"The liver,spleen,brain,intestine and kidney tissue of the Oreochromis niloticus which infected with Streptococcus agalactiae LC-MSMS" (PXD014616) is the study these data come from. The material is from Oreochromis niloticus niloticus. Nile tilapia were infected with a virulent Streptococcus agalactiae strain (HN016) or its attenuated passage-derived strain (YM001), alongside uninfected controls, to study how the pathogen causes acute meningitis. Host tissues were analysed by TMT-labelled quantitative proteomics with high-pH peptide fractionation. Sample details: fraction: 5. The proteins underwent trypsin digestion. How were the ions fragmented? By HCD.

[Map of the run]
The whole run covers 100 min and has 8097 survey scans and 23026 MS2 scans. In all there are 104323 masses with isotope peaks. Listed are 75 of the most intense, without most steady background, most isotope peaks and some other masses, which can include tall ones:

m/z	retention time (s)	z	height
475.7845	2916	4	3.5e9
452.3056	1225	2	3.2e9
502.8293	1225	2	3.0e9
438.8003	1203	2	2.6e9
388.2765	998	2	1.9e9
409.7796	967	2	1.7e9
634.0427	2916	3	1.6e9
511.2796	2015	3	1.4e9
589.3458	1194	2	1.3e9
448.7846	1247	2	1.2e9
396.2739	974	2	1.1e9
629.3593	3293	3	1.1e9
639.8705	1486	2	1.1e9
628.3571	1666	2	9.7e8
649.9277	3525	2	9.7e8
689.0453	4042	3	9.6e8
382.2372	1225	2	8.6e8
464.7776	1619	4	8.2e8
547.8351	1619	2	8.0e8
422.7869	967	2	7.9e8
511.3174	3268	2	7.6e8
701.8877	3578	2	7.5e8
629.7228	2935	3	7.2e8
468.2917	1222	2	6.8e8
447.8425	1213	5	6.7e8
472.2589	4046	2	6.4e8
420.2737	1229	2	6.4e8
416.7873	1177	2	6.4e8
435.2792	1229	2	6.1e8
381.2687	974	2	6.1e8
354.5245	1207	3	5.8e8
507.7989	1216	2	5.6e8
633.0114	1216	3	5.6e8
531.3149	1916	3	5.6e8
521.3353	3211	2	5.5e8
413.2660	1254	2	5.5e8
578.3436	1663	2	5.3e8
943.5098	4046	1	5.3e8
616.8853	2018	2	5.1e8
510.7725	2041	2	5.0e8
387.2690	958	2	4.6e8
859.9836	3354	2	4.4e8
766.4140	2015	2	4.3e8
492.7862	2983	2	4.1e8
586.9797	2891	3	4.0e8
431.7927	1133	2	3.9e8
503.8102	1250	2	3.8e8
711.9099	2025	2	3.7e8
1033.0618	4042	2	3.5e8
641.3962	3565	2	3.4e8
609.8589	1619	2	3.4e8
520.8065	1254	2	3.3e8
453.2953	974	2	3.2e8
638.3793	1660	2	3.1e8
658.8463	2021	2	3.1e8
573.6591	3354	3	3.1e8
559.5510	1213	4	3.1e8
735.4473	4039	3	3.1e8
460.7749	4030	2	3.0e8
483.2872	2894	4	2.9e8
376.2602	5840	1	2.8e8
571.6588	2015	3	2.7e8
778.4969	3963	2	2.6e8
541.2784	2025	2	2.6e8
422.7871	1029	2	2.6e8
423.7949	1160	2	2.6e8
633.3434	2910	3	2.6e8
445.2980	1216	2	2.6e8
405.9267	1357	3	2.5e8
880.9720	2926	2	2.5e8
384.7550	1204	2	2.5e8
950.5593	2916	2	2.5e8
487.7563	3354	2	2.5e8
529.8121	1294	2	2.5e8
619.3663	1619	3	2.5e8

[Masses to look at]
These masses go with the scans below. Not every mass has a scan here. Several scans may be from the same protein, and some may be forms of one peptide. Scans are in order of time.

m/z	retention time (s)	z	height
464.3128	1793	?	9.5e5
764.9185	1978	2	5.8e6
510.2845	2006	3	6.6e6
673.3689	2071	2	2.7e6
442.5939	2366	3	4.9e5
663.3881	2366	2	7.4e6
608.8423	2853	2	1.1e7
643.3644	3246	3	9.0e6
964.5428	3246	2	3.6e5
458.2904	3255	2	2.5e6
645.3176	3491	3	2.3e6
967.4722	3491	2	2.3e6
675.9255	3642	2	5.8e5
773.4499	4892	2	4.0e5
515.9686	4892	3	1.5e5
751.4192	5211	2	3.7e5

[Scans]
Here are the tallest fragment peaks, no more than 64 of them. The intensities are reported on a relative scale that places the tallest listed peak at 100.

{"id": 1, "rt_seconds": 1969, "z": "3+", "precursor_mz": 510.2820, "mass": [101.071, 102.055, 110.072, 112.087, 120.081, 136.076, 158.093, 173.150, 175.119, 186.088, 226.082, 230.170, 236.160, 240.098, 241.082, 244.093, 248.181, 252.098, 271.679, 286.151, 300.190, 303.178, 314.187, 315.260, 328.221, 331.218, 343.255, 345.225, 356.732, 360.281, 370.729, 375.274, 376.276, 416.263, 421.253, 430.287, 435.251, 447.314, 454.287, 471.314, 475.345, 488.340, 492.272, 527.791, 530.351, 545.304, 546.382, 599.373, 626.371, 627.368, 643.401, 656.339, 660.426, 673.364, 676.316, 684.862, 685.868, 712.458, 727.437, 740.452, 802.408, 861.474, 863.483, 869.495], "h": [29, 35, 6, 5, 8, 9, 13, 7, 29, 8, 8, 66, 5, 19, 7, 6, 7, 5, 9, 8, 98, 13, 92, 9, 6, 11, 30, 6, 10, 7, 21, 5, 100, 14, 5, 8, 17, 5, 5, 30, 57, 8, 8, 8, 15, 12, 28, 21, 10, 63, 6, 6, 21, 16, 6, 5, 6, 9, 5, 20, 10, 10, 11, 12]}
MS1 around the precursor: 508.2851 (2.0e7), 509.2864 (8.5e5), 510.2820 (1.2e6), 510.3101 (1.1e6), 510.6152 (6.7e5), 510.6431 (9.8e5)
Best match: (tmt)-LQQQEQEIQR (99%)
Protein: Arginine--tRNA ligase, cytoplasmic (RARS1, A0A669DLA4)
Peak annotations:
m/z 101.071: imm. Q
m/z 102.055: imm. E
m/z 112.087: imm. R-NH3
m/z 158.093: y1-NH3
m/z 175.119: y1
m/z 230.170: whole tag
m/z 286.151: y2-NH3
m/z 303.178: y2
m/z 315.260: a1
m/z 343.255: b1
m/z 416.263: y3
m/z 454.287: b2-NH3
m/z 471.314: b2
m/z 545.304: y4
m/z 599.373: b3
m/z 656.339: y5-NH3
m/z 673.364: y5
m/z 727.437: b4
m/z 802.408: y6

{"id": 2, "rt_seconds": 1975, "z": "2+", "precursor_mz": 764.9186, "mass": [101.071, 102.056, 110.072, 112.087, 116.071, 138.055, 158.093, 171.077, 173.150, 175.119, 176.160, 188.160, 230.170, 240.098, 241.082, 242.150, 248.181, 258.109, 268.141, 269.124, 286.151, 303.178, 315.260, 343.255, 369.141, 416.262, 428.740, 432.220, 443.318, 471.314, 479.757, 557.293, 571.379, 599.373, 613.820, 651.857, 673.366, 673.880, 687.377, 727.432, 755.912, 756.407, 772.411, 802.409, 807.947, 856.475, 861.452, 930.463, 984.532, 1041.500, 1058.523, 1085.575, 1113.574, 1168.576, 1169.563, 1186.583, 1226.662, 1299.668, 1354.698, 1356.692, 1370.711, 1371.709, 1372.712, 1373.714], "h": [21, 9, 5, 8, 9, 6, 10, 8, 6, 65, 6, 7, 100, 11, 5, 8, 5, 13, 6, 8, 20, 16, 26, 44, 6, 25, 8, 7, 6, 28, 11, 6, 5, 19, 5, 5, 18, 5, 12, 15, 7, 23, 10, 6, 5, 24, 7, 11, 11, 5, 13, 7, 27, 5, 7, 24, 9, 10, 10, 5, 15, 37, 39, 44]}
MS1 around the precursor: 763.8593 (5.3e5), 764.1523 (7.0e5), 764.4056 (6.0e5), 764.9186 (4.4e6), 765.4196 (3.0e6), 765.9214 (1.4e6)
The same neutral mass as scan 1, at another charge and at about the same time. The peaks in common include scan 1's b2, b3, b4, y1, y2, y3, y5 and y6.
Best match: (tmt)-LQQQEQEIQR (99%)
Protein: Arginine--tRNA ligase, cytoplasmic (RARS1, A0A669DLA4)
Peak annotations:
m/z 101.071: imm. Q
m/z 102.056: imm. E
m/z 112.087: imm. R-NH3
m/z 158.093: y1-NH3
m/z 175.119: y1
m/z 230.170: whole tag
m/z 240.098: int QE-H2O
m/z 242.150: int IQ
m/z 258.109: int QE
m/z 286.151: y2-NH3
m/z 303.178: y2
m/z 315.260: a1
m/z 343.255: b1
m/z 416.262: y3
m/z 443.318: a2
m/z 471.314: b2
m/z 571.379: a3
m/z 599.373: b3
m/z 673.366: y5
m/z 727.432: b4
m/z 755.912: precursor-H2O 2+
m/z 756.407: precursor-NH3 2+
m/z 802.409: y6
m/z 856.475: b5
m/z 930.463: y7
m/z 984.532: b6
m/z 1041.500: y8-NH3
m/z 1058.523: y8
m/z 1085.575: a7
m/z 1113.574: b7
m/z 1168.576: y9-H2O
m/z 1169.563: y9-NH3
m/z 1186.583: y9
m/z 1226.662: b8

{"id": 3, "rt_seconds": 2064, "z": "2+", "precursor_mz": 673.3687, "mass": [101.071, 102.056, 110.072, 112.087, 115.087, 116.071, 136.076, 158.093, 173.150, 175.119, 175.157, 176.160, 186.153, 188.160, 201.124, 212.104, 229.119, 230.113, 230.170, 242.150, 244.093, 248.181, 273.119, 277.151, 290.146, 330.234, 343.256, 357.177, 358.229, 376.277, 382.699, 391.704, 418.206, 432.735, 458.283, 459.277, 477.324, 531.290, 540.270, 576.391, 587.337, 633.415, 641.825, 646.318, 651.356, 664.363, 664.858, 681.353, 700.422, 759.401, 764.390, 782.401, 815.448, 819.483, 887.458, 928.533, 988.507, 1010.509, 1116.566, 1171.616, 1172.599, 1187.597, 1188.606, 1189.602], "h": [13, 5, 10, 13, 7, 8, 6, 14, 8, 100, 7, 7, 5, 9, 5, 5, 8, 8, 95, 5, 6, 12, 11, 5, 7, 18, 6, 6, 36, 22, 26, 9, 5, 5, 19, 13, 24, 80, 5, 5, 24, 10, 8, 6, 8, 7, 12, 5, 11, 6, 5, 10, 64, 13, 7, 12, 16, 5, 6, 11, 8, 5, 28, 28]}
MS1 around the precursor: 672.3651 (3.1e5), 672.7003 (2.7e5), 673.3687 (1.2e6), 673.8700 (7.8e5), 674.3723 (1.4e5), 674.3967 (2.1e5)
Best match: (tmt)-QTQLDLQDR (99%)
Protein: Switch-associated protein 70 (SWAP70, A0A669CYP7)
Peak annotations:
m/z 101.071: imm. Q
m/z 112.087: imm. R-NH3
m/z 158.093: y1-NH3
m/z 175.119: y1
m/z 201.124: int LD-CO
m/z 212.104: int TQ-H2O
m/z 229.119: int LD
m/z 230.113: int TQ
m/z 230.170: whole tag
m/z 242.150: int QL
m/z 244.093: int QD
m/z 273.119: y2-NH3
m/z 290.146: y2
m/z 330.234: a1
m/z 357.177: int QLD
m/z 358.229: b1
m/z 418.206: y3
m/z 459.277: b2
m/z 531.290: y4
m/z 587.337: b3
m/z 646.318: y5
m/z 664.363: precursor-H2O 2+
m/z 664.858: precursor-NH3 2+
m/z 700.422: b4
m/z 759.401: y6
m/z 815.448: b5
m/z 887.458: y7
m/z 928.533: b6
m/z 988.507: y8
m/z 1171.616: b8

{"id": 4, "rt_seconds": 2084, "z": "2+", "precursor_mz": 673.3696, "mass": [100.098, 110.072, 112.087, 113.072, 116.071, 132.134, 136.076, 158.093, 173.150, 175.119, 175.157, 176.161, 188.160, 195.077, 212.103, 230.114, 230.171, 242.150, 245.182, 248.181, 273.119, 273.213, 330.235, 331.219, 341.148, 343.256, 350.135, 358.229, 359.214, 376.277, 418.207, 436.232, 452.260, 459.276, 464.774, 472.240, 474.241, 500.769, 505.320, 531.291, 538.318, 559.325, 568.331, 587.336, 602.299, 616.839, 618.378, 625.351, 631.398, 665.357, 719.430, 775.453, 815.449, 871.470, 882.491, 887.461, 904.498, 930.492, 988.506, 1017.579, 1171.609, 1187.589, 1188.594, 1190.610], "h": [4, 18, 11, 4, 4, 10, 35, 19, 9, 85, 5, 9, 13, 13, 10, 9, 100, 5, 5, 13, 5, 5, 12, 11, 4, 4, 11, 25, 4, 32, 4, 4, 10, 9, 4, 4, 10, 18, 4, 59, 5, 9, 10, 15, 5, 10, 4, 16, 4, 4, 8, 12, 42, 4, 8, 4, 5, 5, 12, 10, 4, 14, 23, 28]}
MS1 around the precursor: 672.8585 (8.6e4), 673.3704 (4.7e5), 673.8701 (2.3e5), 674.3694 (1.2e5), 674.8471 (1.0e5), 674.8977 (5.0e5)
Same precursor as scan 3 and at about the same time. Shared peaks include that scan's b3, b5, b8, y1, y3, y4, y7 and y8.
Best match: (tmt)-QTQLDLQDR (98%)
Protein: Switch-associated protein 70 (SWAP70, A0A669CYP7)
Peak annotations:
m/z 112.087: imm. R-NH3
m/z 158.093: y1-NH3
m/z 175.119: y1
m/z 230.171: whole tag
m/z 273.119: y2-NH3
m/z 330.235: a1
m/z 358.229: b1
m/z 418.207: y3
m/z 459.276: b2
m/z 531.291: y4
m/z 587.336: b3
m/z 815.449: b5
m/z 887.461: y7
m/z 988.506: y8
m/z 1171.609: b8

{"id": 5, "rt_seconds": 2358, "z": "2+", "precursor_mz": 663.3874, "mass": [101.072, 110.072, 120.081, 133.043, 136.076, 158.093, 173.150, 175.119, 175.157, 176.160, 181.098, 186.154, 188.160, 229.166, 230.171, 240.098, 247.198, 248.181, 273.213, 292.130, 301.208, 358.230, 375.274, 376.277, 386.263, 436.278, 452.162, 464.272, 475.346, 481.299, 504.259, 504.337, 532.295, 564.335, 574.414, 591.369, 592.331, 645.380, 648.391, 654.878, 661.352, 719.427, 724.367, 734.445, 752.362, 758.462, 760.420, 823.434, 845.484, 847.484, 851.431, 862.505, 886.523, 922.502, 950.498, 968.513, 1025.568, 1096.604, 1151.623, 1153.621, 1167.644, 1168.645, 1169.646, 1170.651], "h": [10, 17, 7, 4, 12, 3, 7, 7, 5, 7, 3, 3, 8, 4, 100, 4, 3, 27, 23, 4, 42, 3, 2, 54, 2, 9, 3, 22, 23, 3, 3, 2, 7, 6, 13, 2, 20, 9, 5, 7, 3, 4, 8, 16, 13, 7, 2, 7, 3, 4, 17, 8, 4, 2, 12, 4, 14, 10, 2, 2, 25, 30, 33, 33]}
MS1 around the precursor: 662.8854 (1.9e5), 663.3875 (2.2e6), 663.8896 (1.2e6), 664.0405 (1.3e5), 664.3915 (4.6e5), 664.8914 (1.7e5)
Best match: (tmt)-AYQC(cam)VVK(tmt) (99%)
Protein: Arginine--tRNA ligase, cytoplasmic (RARS1, A0A669DLA4)
Peak annotations:
m/z 101.072: imm. Q
m/z 133.043: imm. C(cam)
m/z 136.076: imm. Y
m/z 230.171: whole tag
m/z 273.213: a1
m/z 292.130: int YQ
m/z 301.208: b1
m/z 376.277: y1
m/z 436.278: a2
m/z 452.162: int YQC(cam)
m/z 464.272: b2
m/z 475.346: y2
m/z 564.335: a3
m/z 574.414: y3
m/z 592.331: b3
m/z 654.878: precursor-NH3 2+
m/z 724.367: a4
m/z 734.445: y4
m/z 752.362: b4
m/z 823.434: a5
m/z 845.484: y5-NH3
m/z 851.431: b5
m/z 862.505: y5
m/z 922.502: a6
m/z 950.498: b6
m/z 1025.568: y6

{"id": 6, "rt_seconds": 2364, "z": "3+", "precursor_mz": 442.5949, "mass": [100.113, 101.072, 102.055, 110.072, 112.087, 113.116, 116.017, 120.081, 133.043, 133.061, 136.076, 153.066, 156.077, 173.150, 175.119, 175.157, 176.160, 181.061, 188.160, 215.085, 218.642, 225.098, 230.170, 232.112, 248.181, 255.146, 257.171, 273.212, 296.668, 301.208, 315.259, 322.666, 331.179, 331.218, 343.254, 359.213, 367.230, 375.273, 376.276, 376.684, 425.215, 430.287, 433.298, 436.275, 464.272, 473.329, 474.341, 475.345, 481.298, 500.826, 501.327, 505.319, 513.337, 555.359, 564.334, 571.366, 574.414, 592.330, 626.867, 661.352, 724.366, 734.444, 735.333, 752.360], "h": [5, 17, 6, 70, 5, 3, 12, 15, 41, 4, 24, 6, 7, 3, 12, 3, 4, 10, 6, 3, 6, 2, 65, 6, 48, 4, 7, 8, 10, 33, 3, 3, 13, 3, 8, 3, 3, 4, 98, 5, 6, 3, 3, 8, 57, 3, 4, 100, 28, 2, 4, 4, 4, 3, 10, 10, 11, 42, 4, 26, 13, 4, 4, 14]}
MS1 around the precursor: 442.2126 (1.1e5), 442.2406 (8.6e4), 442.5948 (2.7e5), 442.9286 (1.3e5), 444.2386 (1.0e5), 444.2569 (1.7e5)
Same neutral mass as scan 5, in a different charge state and at about the same time. Shared peaks include that scan's b1, b2, b3, b4, y1, y2, y3 and y4.
Best match: (tmt)-AYQC(cam)VVK(tmt) (99%)
Protein: Arginine--tRNA ligase, cytoplasmic (RARS1, A0A669DLA4)
Peak annotations:
m/z 101.072: imm. Q
m/z 133.043: imm. C(cam)
m/z 136.076: imm. Y
m/z 230.170: whole tag
m/z 273.212: a1
m/z 301.208: b1
m/z 359.213: y4-NH3 2+
m/z 376.276: y1
m/z 436.275: a2
m/z 464.272: b2
m/z 475.345: y2
m/z 564.334: a3
m/z 574.414: y3
m/z 592.330: b3
m/z 724.366: a4
m/z 734.444: y4
m/z 735.333: b4-NH3
m/z 752.360: b4

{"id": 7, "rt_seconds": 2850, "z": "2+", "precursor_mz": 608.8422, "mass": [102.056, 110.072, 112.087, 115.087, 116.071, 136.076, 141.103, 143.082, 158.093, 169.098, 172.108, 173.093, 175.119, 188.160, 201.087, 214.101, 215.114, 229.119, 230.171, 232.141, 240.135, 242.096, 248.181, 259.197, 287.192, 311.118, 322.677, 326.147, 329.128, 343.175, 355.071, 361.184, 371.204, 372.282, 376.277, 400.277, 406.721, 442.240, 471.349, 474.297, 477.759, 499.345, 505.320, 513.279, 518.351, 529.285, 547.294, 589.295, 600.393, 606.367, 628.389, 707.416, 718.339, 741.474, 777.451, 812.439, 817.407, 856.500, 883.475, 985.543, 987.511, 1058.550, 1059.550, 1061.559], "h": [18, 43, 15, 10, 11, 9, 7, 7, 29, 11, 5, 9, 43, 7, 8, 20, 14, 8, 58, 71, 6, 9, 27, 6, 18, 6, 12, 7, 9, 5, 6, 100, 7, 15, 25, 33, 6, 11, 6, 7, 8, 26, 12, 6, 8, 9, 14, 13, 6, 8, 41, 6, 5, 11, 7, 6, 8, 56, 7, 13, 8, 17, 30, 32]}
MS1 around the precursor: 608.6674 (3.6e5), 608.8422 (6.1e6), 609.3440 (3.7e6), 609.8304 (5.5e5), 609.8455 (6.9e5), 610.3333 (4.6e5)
Best match: (tmt)-GLVELDEGR (99%)
Protein: Arginine--tRNA ligase, cytoplasmic (RARS1, A0A669DLA4)
Peak annotations:
m/z 102.056: imm. E
m/z 112.087: imm. R-NH3
m/z 158.093: y1-NH3
m/z 175.119: y1
m/z 215.114: y2-NH3
m/z 229.119: int VE
m/z 230.171: whole tag
m/z 232.141: y2
m/z 259.197: a1
m/z 287.192: b1
m/z 343.175: y3-H2O
m/z 361.184: y3
m/z 372.282: a2
m/z 400.277: b2
m/z 471.349: a3
m/z 499.345: b3
m/z 589.295: y5
m/z 600.393: a4
m/z 628.389: b4
m/z 718.339: y6
m/z 741.474: b5
m/z 817.407: y7
m/z 856.500: b6
m/z 985.543: b7

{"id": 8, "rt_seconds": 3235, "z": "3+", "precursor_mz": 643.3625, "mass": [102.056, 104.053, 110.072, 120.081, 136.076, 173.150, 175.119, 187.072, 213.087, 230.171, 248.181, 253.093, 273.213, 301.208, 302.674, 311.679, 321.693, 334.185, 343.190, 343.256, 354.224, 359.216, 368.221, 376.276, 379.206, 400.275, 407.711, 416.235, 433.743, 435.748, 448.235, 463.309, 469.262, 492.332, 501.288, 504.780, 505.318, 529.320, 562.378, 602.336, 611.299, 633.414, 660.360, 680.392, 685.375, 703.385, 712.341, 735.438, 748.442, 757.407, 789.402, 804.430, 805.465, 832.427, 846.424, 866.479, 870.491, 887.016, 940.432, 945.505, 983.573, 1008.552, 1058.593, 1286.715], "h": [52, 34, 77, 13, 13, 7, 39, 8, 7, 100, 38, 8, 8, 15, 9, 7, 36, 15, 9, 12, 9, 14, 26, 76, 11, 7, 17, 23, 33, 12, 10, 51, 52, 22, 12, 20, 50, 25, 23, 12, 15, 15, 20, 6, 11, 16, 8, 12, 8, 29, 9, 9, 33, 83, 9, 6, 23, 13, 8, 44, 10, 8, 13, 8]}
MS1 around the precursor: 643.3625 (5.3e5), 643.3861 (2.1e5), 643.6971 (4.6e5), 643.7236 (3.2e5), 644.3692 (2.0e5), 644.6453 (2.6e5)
Best match: (tmt)-AAETTEILLDHEK(tmt) (99%)
Protein: Arginine--tRNA ligase, cytoplasmic (RARS1, A0A669DLA4)
Peak annotations:
m/z 102.056: imm. E
m/z 110.072: imm. H
m/z 230.171: whole tag
m/z 273.213: a1
m/z 301.208: b1
m/z 321.693: y3 2+
m/z 376.276: y1
m/z 379.206: y4 2+
m/z 435.748: y5 2+
m/z 501.288: b3
m/z 505.318: y2
m/z 602.336: b4
m/z 685.375: b5-H2O
m/z 703.385: b5
m/z 757.407: y4
m/z 804.430: a6
m/z 832.427: b6
m/z 870.491: y5
m/z 945.505: b7
m/z 983.573: y6
m/z 1058.593: b8
m/z 1286.715: b10

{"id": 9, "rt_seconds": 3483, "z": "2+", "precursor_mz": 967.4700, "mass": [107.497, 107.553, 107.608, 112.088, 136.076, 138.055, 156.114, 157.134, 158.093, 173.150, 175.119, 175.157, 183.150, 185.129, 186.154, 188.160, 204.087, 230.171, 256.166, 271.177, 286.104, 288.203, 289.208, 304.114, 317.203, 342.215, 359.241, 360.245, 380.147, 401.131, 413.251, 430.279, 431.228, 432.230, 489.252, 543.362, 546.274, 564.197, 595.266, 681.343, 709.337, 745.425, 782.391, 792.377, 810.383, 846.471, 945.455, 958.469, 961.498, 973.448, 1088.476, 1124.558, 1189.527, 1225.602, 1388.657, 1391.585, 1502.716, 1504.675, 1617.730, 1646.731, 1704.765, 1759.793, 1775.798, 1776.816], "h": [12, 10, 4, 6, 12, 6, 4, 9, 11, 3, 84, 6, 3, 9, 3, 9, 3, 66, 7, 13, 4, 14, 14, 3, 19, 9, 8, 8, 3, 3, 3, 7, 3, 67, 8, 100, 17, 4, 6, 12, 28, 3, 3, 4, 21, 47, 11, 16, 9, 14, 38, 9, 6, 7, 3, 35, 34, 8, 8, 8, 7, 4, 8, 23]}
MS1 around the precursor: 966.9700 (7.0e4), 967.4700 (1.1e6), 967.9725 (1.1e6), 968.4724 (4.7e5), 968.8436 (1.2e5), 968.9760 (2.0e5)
Best match: (tmt)-SDGGYTYDTSDLAAIR (99%)
Protein: Arginine--tRNA ligase, cytoplasmic (RARS1, A0A669DLA4)
Peak annotations:
m/z 112.088: imm. R-NH3
m/z 136.076: imm. Y
m/z 157.134: int LA-CO
m/z 158.093: y1-NH3
m/z 175.119: y1
m/z 185.129: int LA
m/z 230.171: whole tag
m/z 256.166: int LAA
m/z 271.177: y2-NH3
m/z 286.104: int DTS-H2O
m/z 288.203: y2
m/z 289.208: a1
m/z 304.114: int DTS
m/z 317.203: b1
m/z 342.215: y3-NH3
m/z 359.241: y3
m/z 380.147: int TYD
m/z 413.251: y4-NH3
m/z 430.279: y4
m/z 432.230: b2
m/z 489.252: b3
m/z 543.362: y5
m/z 546.274: b4
m/z 681.343: a5
m/z 709.337: b5
m/z 745.425: y7
m/z 782.391: a6
m/z 792.377: b6-H2O
m/z 810.383: b6
m/z 846.471: y8
m/z 945.455: a7
m/z 958.469: precursor-H2O 2+
m/z 961.498: y9
m/z 973.448: b7
m/z 1088.476: b8
m/z 1124.558: y10
m/z 1189.527: b9
m/z 1225.602: y11
m/z 1391.585: b11
m/z 1502.716: y14
m/z 1504.675: b12
m/z 1617.730: y15
m/z 1646.731: b14

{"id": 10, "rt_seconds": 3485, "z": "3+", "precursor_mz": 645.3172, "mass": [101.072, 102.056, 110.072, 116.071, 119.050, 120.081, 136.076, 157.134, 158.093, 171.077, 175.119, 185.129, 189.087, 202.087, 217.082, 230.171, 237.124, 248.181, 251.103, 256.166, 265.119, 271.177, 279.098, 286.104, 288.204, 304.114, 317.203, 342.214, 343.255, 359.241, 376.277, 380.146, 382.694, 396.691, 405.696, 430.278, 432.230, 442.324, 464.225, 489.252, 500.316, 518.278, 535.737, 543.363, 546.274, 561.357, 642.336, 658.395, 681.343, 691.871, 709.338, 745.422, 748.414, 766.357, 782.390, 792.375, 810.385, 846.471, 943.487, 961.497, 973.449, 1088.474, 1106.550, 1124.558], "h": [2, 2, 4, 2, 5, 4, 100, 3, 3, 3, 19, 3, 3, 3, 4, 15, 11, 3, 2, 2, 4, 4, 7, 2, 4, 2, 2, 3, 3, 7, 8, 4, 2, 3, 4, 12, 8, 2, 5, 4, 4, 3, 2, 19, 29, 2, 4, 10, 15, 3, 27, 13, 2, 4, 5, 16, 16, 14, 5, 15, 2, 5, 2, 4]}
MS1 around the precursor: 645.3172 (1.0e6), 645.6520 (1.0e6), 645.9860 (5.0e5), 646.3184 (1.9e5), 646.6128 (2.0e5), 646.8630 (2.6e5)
The same neutral mass as scan 9, in a different charge state and at about the same time. Shared peaks include that scan's y2, y3, y4, y5, y7, y8, y9 and y10.
Best match: (tmt)-SDGGYTYDTSDLAAIR (99%)
Protein: Arginine--tRNA ligase, cytoplasmic (RARS1, A0A669DLA4)
Peak annotations:
m/z 136.076: imm. Y
m/z 157.134: int LA-CO
m/z 158.093: y1-NH3
m/z 171.077: int TS-H2O
m/z 175.119: y1
m/z 185.129: int LA
m/z 189.087: int TS
m/z 217.082: int DT
m/z 230.171: whole tag
m/z 237.124: int YT-CO
m/z 251.103: int YD-CO
m/z 256.166: int LAA
m/z 265.119: int YT
m/z 271.177: y2-NH3
m/z 279.098: int YD
m/z 286.104: int DTS-H2O
m/z 288.204: y2
m/z 304.114: int DTS
m/z 317.203: b1
m/z 342.214: y3-NH3
m/z 359.241: y3
m/z 380.146: int TYD
m/z 430.278: y4
m/z 432.230: b2
m/z 489.252: b3
m/z 518.278: a4
m/z 543.363: y5
m/z 546.274: b4
m/z 658.395: y6
m/z 681.343: a5
m/z 709.338: b5
m/z 745.422: y7
m/z 782.390: a6
m/z 792.375: b6-H2O
m/z 810.385: b6
m/z 846.471: y8
m/z 943.487: y9-H2O
m/z 961.497: y9
m/z 973.449: b7
m/z 1088.474: b8
m/z 1106.550: y10-H2O
m/z 1124.558: y10

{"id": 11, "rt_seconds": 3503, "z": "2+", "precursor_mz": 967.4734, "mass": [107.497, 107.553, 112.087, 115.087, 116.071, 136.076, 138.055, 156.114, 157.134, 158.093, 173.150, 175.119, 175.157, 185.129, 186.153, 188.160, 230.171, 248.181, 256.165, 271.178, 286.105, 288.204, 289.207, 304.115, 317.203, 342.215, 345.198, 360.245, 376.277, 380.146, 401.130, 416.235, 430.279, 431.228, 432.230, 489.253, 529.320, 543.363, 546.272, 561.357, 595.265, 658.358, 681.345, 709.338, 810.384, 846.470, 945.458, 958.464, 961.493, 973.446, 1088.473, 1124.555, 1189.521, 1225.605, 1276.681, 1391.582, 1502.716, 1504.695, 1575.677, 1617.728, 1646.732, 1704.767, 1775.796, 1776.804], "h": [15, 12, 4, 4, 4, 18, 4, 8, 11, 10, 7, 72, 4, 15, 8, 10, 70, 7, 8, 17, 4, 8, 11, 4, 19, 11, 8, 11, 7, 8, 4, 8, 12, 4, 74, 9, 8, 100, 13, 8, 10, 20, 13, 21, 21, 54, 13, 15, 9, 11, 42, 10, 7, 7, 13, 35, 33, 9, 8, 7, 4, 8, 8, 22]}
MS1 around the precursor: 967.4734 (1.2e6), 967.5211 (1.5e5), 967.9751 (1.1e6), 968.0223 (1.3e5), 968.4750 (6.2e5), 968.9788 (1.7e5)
Same neutral mass as scan 10, at another charge and at about the same time. Shared peaks include that scan's b8, y1, y2, y4, y5, y8, y9 and y10.
Best match: (tmt)-SDGGYTYDTSDLAAIR (99%)
Protein: Arginine--tRNA ligase, cytoplasmic (RARS1, A0A669DLA4)
Peak annotations:
m/z 112.087: imm. R-NH3
m/z 136.076: imm. Y
m/z 157.134: int LA-CO
m/z 158.093: y1-NH3
m/z 175.119: y1
m/z 185.129: int LA
m/z 230.171: whole tag
m/z 256.165: int LAA
m/z 271.178: y2-NH3
m/z 286.105: int DTS-H2O
m/z 288.204: y2
m/z 289.207: a1
m/z 304.115: int DTS
m/z 317.203: b1
m/z 342.215: y3-NH3
m/z 380.146: int TYD
m/z 430.279: y4
m/z 432.230: b2
m/z 489.253: b3
m/z 543.363: y5
m/z 546.272: b4
m/z 681.345: a5
m/z 709.338: b5
m/z 810.384: b6
m/z 846.470: y8
m/z 945.458: a7
m/z 958.464: precursor-H2O 2+
m/z 961.493: y9
m/z 973.446: b7
m/z 1088.473: b8
m/z 1124.555: y10
m/z 1189.521: b9
m/z 1225.605: y11
m/z 1391.582: b11
m/z 1502.716: y14
m/z 1617.728: y15
m/z 1646.732: b14

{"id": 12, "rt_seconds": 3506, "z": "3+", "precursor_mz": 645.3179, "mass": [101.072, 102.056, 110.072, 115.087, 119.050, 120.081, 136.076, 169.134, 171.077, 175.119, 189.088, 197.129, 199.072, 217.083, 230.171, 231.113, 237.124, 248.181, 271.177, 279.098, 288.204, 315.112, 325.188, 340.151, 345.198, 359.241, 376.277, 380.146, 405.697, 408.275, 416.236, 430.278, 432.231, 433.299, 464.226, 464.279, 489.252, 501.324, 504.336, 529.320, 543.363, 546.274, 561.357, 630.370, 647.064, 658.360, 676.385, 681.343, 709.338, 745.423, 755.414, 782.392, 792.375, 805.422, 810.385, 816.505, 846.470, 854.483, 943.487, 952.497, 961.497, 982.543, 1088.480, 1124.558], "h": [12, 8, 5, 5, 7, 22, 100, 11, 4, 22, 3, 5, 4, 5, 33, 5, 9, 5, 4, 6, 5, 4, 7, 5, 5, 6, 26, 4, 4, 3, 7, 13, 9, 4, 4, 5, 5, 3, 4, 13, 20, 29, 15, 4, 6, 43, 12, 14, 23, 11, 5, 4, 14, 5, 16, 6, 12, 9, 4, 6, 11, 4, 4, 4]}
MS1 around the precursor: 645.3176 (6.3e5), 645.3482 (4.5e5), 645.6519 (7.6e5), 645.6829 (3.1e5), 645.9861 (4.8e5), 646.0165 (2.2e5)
Same neutral mass as scan 11, at another charge and at about the same time. The peaks in common include scan 11's b8, y1, y2, y4, y5, y8, y9 and y10.
Best match: (tmt)-SDGGYTYDTSDLAAIR (99%)
Protein: Arginine--tRNA ligase, cytoplasmic (RARS1, A0A669DLA4)
Peak annotations:
m/z 136.076: imm. Y
m/z 171.077: int TS-H2O
m/z 175.119: y1
m/z 189.088: int TS
m/z 199.072: int DT-H2O
m/z 217.083: int DT
m/z 230.171: whole tag
m/z 271.177: y2-NH3
m/z 279.098: int YD
m/z 288.204: y2
m/z 359.241: y3
m/z 380.146: int TYD
m/z 430.278: y4
m/z 432.231: b2
m/z 489.252: b3
m/z 543.363: y5
m/z 546.274: b4
m/z 681.343: a5
m/z 709.338: b5
m/z 745.423: y7
m/z 782.392: a6
m/z 792.375: b6-H2O
m/z 810.385: b6
m/z 846.470: y8
m/z 943.487: y9-H2O
m/z 961.497: y9
m/z 1088.480: b8
m/z 1124.558: y10

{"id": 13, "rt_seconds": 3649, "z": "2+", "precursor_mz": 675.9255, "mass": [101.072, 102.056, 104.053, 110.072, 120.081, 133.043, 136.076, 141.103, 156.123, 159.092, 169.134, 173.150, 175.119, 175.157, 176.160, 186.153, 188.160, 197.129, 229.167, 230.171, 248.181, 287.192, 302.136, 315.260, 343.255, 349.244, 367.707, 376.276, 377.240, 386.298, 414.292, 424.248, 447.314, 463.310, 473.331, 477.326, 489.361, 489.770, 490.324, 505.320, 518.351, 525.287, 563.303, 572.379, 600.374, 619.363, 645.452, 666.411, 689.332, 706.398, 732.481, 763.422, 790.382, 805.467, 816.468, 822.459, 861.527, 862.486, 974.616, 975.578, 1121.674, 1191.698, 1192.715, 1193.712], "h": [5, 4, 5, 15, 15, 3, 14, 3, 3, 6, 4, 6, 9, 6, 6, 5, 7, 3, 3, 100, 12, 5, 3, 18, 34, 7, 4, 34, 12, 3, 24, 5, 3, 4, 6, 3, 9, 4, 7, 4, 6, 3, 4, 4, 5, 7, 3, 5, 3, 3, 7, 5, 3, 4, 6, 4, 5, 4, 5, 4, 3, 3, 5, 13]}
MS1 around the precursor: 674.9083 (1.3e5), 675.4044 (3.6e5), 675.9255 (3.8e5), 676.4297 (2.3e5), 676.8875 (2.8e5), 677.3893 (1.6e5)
Best match: (tmt)-FIESGVLK(tmt) (99%)
Protein: NAD(P)(+)--arginine ADP-ribosyltransferase (A0A669DV39)
Peak annotations:
m/z 102.056: imm. E
m/z 120.081: imm. F
m/z 230.171: whole tag
m/z 349.244: a1
m/z 376.276: y1
m/z 377.240: b1
m/z 489.361: y2
m/z 490.324: b2
m/z 619.363: b3
m/z 645.452: y4
m/z 706.398: b4
m/z 732.481: y5
m/z 763.422: b5
m/z 861.527: y6
m/z 862.486: b6
m/z 974.616: y7
m/z 975.578: b7

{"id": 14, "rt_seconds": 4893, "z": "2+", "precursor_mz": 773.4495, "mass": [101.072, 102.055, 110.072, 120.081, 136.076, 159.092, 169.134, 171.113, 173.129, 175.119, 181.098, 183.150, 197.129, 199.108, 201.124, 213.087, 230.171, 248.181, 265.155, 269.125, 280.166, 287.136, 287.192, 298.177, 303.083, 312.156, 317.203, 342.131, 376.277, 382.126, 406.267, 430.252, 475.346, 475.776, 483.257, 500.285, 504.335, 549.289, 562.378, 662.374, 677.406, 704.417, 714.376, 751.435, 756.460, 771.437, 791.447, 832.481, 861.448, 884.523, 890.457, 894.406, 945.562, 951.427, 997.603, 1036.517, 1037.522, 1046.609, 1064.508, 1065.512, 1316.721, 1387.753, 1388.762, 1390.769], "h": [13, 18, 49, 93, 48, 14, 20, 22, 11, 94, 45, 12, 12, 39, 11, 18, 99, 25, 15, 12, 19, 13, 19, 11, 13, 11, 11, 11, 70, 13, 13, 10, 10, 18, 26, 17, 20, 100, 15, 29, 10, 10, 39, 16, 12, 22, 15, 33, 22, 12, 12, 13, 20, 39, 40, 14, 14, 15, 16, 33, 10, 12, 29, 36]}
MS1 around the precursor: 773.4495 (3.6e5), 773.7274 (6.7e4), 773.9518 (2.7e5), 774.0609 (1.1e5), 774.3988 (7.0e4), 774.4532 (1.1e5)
Best match: (tmt)-GFDILGLTPVER (99%)
Protein: Arginine--tRNA ligase, cytoplasmic (RARS1, A0A669DLA4)
Peak annotations:
m/z 102.055: imm. E
m/z 120.081: imm. F
m/z 175.119: y1
m/z 230.171: whole tag
m/z 280.166: int TPV-H2O
m/z 287.136: y2-NH3
m/z 287.192: b1
m/z 298.177: int TPV
m/z 406.267: a2
m/z 483.257: y4-NH3
m/z 500.285: y4
m/z 549.289: b3
m/z 662.374: b4
m/z 771.437: y7
m/z 832.481: b6
m/z 884.523: y8
m/z 945.562: b7
m/z 997.603: y9
m/z 1046.609: b8

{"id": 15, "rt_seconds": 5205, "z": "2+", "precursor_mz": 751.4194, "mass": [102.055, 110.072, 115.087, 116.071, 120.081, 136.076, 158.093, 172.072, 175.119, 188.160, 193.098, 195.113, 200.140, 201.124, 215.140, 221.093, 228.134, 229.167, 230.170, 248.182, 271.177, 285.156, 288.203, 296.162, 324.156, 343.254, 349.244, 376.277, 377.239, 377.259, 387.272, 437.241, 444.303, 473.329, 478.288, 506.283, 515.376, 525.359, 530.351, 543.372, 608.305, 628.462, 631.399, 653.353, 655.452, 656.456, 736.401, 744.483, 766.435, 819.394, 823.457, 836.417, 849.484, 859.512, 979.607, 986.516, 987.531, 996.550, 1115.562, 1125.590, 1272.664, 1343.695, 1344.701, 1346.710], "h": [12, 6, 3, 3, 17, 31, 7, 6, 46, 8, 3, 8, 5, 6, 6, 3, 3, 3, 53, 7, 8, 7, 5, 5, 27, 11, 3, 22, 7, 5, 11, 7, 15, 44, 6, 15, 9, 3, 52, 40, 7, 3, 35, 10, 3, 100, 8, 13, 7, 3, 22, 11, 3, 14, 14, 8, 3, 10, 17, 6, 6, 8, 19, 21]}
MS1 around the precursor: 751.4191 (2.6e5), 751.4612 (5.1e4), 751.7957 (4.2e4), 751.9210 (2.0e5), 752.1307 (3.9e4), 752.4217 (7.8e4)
Best match: (tmt)-FEFLGYEVLR (99%)
Protein: Arginine--tRNA ligase, cytoplasmic (RARS1, A0A669DLA4)
Peak annotations:
m/z 102.055: imm. E
m/z 120.081: imm. F
m/z 136.076: imm. Y
m/z 158.093: y1-NH3
m/z 175.119: y1
m/z 230.170: whole tag
m/z 271.177: y2-NH3
m/z 288.203: y2
m/z 349.244: a1
m/z 377.239: b1
m/z 387.272: y3
m/z 478.288: a2
m/z 506.283: b2
m/z 653.353: b3
m/z 736.401: y6
m/z 766.435: b4
m/z 823.457: b5
m/z 849.484: y7
m/z 986.516: b6
m/z 996.550: y8
m/z 1115.562: b7
m/z 1125.590: y9

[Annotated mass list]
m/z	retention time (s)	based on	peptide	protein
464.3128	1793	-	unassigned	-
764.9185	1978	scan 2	(tmt)-LQQQEQEIQR	RARS1
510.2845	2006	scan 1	(tmt)-LQQQEQEIQR	RARS1
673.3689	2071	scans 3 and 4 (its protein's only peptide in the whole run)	(tmt)-QTQLDLQDR	SWAP70 (rests on one peptide)
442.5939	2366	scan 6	(tmt)-AYQC(cam)VVK(tmt)	RARS1
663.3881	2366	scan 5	(tmt)-AYQC(cam)VVK(tmt)	RARS1
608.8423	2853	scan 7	(tmt)-GLVELDEGR	RARS1
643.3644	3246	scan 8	(tmt)-AAETTEILLDHEK(tmt)	RARS1
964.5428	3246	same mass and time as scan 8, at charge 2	(tmt)-AAETTEILLDHEK(tmt)	RARS1
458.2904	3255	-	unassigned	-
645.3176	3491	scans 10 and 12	(tmt)-SDGGYTYDTSDLAAIR	RARS1
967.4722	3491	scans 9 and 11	(tmt)-SDGGYTYDTSDLAAIR	RARS1
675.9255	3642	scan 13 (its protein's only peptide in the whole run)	(tmt)-FIESGVLK(tmt)	NAD(P)(+)--arginine ADP-ribosyltransferase (A0A669DV39) (rests on one peptide)
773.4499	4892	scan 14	(tmt)-GFDILGLTPVER	RARS1
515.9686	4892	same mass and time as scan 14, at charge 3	(tmt)-GFDILGLTPVER	RARS1
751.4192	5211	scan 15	(tmt)-FEFLGYEVLR	RARS1

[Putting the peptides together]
- Scans 1, 2, 5, 6, 7, 8, 9, 10, 11, 12, 14 and 15: 7 peptides of Arginine--tRNA ligase, cytoplasmic (RARS1, A0A669DLA4). These scans cover residues 12-21, 226-235, 291-297, 354-362, 379-394, 559-571 and 649-660 of its 661 residues.